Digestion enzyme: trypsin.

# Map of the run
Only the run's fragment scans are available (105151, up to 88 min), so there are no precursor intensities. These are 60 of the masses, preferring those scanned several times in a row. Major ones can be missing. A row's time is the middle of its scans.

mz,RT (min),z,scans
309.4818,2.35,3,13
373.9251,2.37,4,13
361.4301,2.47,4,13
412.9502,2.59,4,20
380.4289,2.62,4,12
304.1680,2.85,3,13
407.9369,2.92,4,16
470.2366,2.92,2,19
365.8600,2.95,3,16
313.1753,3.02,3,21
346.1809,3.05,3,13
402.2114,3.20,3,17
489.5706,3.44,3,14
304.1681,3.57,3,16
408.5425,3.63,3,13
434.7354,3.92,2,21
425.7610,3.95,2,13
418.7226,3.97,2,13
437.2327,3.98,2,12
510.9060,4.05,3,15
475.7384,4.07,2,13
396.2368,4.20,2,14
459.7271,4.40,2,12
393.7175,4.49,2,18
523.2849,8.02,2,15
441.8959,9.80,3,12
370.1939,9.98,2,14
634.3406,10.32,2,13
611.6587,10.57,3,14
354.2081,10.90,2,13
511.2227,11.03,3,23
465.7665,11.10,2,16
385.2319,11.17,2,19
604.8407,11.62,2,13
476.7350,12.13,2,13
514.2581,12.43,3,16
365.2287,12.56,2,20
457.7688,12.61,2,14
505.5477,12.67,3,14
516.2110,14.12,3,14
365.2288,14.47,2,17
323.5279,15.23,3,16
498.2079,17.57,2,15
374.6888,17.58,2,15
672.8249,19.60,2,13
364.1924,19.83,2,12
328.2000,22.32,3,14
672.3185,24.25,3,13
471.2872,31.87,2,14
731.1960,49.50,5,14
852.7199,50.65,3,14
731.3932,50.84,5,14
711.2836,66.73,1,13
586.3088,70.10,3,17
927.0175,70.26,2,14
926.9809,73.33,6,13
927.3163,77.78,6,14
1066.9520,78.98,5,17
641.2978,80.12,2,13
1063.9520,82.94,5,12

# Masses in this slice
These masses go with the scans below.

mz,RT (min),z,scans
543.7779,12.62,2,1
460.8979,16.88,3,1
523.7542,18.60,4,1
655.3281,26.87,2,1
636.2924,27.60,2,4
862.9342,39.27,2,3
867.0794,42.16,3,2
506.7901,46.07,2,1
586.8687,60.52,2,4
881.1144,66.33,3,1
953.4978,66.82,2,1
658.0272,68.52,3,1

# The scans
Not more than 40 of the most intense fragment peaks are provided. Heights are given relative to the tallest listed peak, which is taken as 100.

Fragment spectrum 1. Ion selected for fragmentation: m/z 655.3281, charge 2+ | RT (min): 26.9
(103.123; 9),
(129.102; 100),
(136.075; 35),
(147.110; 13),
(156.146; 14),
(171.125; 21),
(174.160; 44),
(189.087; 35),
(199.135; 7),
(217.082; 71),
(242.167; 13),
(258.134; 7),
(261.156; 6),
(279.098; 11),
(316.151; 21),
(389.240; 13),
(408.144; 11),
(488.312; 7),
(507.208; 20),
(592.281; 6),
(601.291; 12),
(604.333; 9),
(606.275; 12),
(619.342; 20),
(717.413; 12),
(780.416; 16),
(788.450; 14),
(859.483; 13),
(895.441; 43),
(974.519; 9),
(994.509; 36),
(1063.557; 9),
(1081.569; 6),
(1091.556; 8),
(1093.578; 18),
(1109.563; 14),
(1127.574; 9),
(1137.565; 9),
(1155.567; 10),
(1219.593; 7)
Proposed peptides: {"SEVVDYEVIEK": 0.99}
Peak labels: 389.240 (y3); 488.312 (y4); 780.416 (y6); 895.441 (y7); 994.509 (y8); 1093.578 (y9); 217.082 (b2); 316.151 (b3); 129.102 (y1-H2O); 189.087 (a2); 279.098 (int DY); 507.208 (int VDYE); 136.075 (imm. Y)

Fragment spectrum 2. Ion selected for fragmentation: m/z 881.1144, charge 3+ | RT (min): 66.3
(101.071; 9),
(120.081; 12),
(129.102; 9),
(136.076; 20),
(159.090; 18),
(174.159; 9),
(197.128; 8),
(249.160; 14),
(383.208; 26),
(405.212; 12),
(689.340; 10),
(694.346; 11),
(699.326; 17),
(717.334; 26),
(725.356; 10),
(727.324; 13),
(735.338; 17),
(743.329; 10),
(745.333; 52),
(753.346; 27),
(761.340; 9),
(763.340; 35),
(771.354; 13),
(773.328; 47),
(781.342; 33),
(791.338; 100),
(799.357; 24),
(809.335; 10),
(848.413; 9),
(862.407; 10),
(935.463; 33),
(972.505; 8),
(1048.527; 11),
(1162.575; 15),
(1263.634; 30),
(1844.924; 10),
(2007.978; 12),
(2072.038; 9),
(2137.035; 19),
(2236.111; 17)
Proposed peptides: {"LYQVEYALESISHAGTAIGIM(ox)TEK picked at isotope +1": 0.60}
Peak labels: 694.346 (y6); 1844.924 (y18); 2007.978 (y19); 2137.035 (y20); 2236.111 (y21); 405.212 (b3); 129.102 (y1-H2O); 249.160 (a2); 101.071 (imm. Q); 136.076 (imm. Y)

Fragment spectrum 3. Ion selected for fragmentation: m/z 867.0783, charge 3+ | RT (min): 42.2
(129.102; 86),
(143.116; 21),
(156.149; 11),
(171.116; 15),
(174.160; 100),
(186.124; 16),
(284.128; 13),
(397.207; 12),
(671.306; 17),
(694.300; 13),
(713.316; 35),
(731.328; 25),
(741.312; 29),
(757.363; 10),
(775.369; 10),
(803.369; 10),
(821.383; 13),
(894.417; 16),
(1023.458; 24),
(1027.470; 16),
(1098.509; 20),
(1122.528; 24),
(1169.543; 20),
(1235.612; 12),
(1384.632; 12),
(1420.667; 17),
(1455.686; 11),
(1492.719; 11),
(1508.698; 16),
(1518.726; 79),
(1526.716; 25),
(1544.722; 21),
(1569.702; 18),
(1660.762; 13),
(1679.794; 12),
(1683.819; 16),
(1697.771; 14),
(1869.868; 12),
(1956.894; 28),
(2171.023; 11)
Proposed peptides: {"AVEETISWLDASQAASTDEYKER": 0.90}
Peak labels: 1027.470 (y8); 1098.509 (y9); 1169.543 (y10); 1384.632 (y12); 1455.686 (y13); 1869.868 (y16); 1956.894 (y17); 2171.023 (y19); 171.116 (b2); 821.383 (y6-H2O); 143.116 (a2)

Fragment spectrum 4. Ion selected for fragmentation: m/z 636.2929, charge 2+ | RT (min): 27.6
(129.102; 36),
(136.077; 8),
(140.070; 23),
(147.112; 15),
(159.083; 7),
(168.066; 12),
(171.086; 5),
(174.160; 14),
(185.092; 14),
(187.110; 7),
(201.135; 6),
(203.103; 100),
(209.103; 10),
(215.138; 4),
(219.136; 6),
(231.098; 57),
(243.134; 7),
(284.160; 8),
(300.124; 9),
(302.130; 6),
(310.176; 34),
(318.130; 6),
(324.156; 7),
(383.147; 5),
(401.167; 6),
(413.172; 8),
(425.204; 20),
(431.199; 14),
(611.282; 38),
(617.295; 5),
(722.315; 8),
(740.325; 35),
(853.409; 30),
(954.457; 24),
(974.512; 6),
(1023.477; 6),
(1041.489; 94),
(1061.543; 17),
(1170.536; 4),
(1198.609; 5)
Proposed peptides: {"TESTLEWDYK": 0.99}
Peak labels: 147.112 (y1); 310.176 (y2); 425.204 (y3); 611.282 (y4); 740.325 (y5); 853.409 (y6); 954.457 (y7); 1041.489 (y8); 1170.536 (y9); 231.098 (b2); 318.130 (b3); 129.102 (y1-H2O); 722.315 (y5-H2O); 1023.477 (y8-H2O); 401.167 (b4-H2O); 203.103 (a2); 215.138 (int TL); 243.134 (int LE); 136.077 (imm. Y)

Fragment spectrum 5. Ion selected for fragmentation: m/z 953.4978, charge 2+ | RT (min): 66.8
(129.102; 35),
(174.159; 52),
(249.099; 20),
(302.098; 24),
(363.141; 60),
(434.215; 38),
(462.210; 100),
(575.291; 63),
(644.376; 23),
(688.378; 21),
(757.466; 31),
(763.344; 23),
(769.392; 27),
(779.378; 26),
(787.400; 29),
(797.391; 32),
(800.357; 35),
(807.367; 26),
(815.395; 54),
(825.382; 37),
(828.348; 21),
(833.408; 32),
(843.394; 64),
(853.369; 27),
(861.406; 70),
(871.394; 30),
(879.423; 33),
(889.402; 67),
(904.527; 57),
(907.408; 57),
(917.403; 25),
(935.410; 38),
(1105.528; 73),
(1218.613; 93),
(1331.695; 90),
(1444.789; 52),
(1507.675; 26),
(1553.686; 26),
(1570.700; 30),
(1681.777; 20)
Proposed peptides: {"Q(-nh3)HNVLLICDEIQTGIAR": 0.20, "QHN(-nh3)VLLICDEIQTGIAR": 0.20}
Peak labels, taking the likeliest candidate: 1105.528 (y10); 1218.613 (y11); 1331.695 (y12); 1444.789 (y13); 249.099 (b2); 363.141 (b3); 462.210 (b4); 575.291 (b5); 688.378 (b6); 434.215 (a4)

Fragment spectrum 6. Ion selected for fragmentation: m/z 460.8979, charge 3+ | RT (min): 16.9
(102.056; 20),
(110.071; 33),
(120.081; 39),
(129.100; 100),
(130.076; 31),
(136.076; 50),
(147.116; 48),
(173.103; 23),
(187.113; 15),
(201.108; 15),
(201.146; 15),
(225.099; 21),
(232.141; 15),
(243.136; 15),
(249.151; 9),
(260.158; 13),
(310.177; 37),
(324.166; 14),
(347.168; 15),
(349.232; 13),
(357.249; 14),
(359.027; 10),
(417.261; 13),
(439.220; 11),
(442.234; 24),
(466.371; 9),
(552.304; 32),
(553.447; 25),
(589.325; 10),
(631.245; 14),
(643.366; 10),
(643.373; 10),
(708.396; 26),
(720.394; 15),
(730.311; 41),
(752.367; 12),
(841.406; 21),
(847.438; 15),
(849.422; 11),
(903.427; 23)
Proposed peptides: {"VSHYQDVLEYK": 0.99}
Peak labels: 147.116 (y1); 310.177 (y2); 439.220 (y3); 552.304 (y4); 324.166 (b3); 730.311 (b6); 102.056 (imm. E); 110.071 (imm. H); 136.076 (imm. Y)

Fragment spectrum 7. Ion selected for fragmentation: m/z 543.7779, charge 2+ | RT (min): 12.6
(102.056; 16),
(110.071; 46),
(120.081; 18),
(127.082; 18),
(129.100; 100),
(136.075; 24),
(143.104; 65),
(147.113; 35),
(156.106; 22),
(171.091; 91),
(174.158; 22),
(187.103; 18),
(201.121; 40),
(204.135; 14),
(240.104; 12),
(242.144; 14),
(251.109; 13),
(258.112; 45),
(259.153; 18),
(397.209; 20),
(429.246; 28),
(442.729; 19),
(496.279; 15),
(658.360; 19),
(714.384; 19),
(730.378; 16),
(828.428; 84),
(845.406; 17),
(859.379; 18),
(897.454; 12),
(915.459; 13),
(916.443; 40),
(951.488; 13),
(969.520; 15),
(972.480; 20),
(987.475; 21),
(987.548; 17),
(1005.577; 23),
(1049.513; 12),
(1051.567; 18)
Proposed peptides: {"VAADAYVSYK": 0.99}
Peak labels: 147.113 (y1); 397.209 (y3); 496.279 (y4); 730.378 (y6); 845.406 (y7); 916.443 (y8); 987.475 (y9); 136.075 (imm. Y)

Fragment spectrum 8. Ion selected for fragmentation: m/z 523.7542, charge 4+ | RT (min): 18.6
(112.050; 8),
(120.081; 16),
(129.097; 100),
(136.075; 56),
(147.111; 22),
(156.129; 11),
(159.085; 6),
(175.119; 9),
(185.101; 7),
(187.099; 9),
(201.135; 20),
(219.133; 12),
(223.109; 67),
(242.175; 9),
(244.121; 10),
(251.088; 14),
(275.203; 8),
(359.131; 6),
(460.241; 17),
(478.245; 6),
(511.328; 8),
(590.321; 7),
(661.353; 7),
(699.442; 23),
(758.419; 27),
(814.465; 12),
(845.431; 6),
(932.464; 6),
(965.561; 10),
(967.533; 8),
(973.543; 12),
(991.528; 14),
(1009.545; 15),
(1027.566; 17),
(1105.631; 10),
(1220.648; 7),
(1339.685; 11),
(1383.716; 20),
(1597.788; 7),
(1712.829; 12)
Proposed peptides: {"SYGADDVYDYKDPDVIKK picked at isotope +1": 0.99}
Peak labels: 147.111 (y1); 275.203 (y2); 699.442 (y6); 814.465 (y7); 1105.631 (y9); 1220.648 (y10); 1383.716 (y11); 1597.788 (y13); 1712.829 (y14); 223.109 (a2); 136.075 (imm. Y)

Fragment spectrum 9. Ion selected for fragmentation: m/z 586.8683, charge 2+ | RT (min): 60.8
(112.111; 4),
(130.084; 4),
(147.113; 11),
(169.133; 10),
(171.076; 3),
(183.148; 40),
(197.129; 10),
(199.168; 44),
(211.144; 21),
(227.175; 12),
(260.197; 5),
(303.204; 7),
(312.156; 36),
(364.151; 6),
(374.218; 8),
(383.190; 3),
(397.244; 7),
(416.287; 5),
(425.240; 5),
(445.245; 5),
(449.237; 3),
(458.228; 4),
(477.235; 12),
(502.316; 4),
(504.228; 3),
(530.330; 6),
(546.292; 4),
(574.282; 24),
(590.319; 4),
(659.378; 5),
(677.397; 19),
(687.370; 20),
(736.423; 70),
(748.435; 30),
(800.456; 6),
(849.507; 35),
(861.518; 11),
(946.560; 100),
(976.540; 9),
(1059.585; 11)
Proposed peptides: {"ILPLYAEILK": 0.99}
Peak labels: 147.113 (y1); 260.197 (y2); 736.423 (y6); 849.507 (y7); 946.560 (y8); 530.330 (y9++); 227.175 (b2); 800.456 (b7); 130.084 (y1-NH3); 183.148 (int LP-CO); 211.144 (int LP); 364.151 (int YAE); 445.245 (int PLYA); 477.235 (int LYAE); 687.370 (int PLYAEI)

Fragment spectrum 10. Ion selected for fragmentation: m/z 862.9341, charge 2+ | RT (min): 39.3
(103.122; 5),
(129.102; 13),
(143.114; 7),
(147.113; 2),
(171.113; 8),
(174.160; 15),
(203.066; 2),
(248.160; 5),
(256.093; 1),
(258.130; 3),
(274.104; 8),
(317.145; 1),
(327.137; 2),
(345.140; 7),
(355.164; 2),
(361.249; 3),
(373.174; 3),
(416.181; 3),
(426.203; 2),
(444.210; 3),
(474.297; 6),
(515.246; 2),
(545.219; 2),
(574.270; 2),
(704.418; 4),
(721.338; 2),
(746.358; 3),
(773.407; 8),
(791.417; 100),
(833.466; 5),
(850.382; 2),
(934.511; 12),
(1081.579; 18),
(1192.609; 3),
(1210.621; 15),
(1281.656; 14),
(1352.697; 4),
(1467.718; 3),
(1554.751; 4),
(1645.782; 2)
Proposed peptides: {"VASDAAEFTETELITK": 0.99}
Peak labels: 147.113 (y1); 248.160 (y2); 361.249 (y3); 704.418 (y6); 833.466 (y7); 934.511 (y8); 1081.579 (y9); 1210.621 (y10); 1281.656 (y11); 1352.697 (y12); 1467.718 (y13); 1554.751 (y14); 171.113 (b2); 373.174 (b4); 444.210 (b5); 515.246 (b6); 129.102 (y1-H2O); 1192.609 (y10-H2O); 355.164 (b4-H2O); 426.203 (b5-H2O); 256.093 (int ASD-H2O); 274.104 (int ASD); 345.140 (int ASDA)

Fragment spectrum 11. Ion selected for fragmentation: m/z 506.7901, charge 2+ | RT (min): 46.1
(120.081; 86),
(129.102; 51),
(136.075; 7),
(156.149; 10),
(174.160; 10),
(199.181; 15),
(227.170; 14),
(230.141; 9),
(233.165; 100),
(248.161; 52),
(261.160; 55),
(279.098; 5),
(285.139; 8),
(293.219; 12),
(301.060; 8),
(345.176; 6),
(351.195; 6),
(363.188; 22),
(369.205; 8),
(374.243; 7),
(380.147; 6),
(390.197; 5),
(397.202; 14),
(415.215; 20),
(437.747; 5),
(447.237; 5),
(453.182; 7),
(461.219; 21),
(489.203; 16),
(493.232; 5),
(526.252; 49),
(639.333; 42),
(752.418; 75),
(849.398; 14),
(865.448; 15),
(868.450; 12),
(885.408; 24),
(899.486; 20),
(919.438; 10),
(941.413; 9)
Proposed peptides: {"LFLIYDTK": 0.99}
Peak labels: 248.161 (y2); 363.188 (y3); 526.252 (y4); 639.333 (y5); 752.418 (y6); 899.486 (y7); 261.160 (b2); 374.243 (b3); 129.102 (y1-H2O); 345.176 (y3-H2O); 233.165 (a2); 279.098 (int YD); 380.147 (int YDT); 493.232 (int IYDT); 120.081 (imm. F); 136.075 (imm. Y)

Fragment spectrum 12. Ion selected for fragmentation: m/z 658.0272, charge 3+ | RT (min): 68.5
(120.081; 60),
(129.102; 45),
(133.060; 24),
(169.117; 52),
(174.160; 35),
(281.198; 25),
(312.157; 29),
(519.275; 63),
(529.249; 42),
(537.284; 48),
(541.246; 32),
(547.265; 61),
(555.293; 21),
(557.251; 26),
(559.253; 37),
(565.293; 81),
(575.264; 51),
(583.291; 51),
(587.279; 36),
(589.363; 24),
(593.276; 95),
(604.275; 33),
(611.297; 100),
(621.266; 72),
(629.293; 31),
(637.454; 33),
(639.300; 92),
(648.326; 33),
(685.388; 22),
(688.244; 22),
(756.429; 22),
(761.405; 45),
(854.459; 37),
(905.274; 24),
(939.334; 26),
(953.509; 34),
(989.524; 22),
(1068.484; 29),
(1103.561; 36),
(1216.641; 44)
Proposed peptides: {"APVEFLVLNDLLEDKEK": 0.90}
Peak labels: 519.275 (y4); 648.326 (y5); 761.405 (y6); 989.524 (y8); 1103.561 (y9); 1216.641 (y10); 756.429 (b7); 129.102 (y1-H2O); 120.081 (imm. F)

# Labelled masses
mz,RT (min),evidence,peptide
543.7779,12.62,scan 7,VAADAYVSYK
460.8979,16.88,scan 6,VSHYQDVLEYK
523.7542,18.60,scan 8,SYGADDVYDYKDPDVIKK picked at isotope +1
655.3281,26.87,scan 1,SEVVDYEVIEK
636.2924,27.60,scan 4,TESTLEWDYK
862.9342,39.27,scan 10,VASDAAEFTETELITK
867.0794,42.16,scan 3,AVEETISWLDASQAASTDEYKER
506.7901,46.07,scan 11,LFLIYDTK
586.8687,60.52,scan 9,ILPLYAEILK
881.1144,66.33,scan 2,LYQVEYALESISHAGTAIGIM(ox)TEK picked at isotope +1 (uncertain)
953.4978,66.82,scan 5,Q(-nh3)HNVLLICDEIQTGIAR (only a guess)
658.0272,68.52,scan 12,APVEFLVLNDLLEDKEK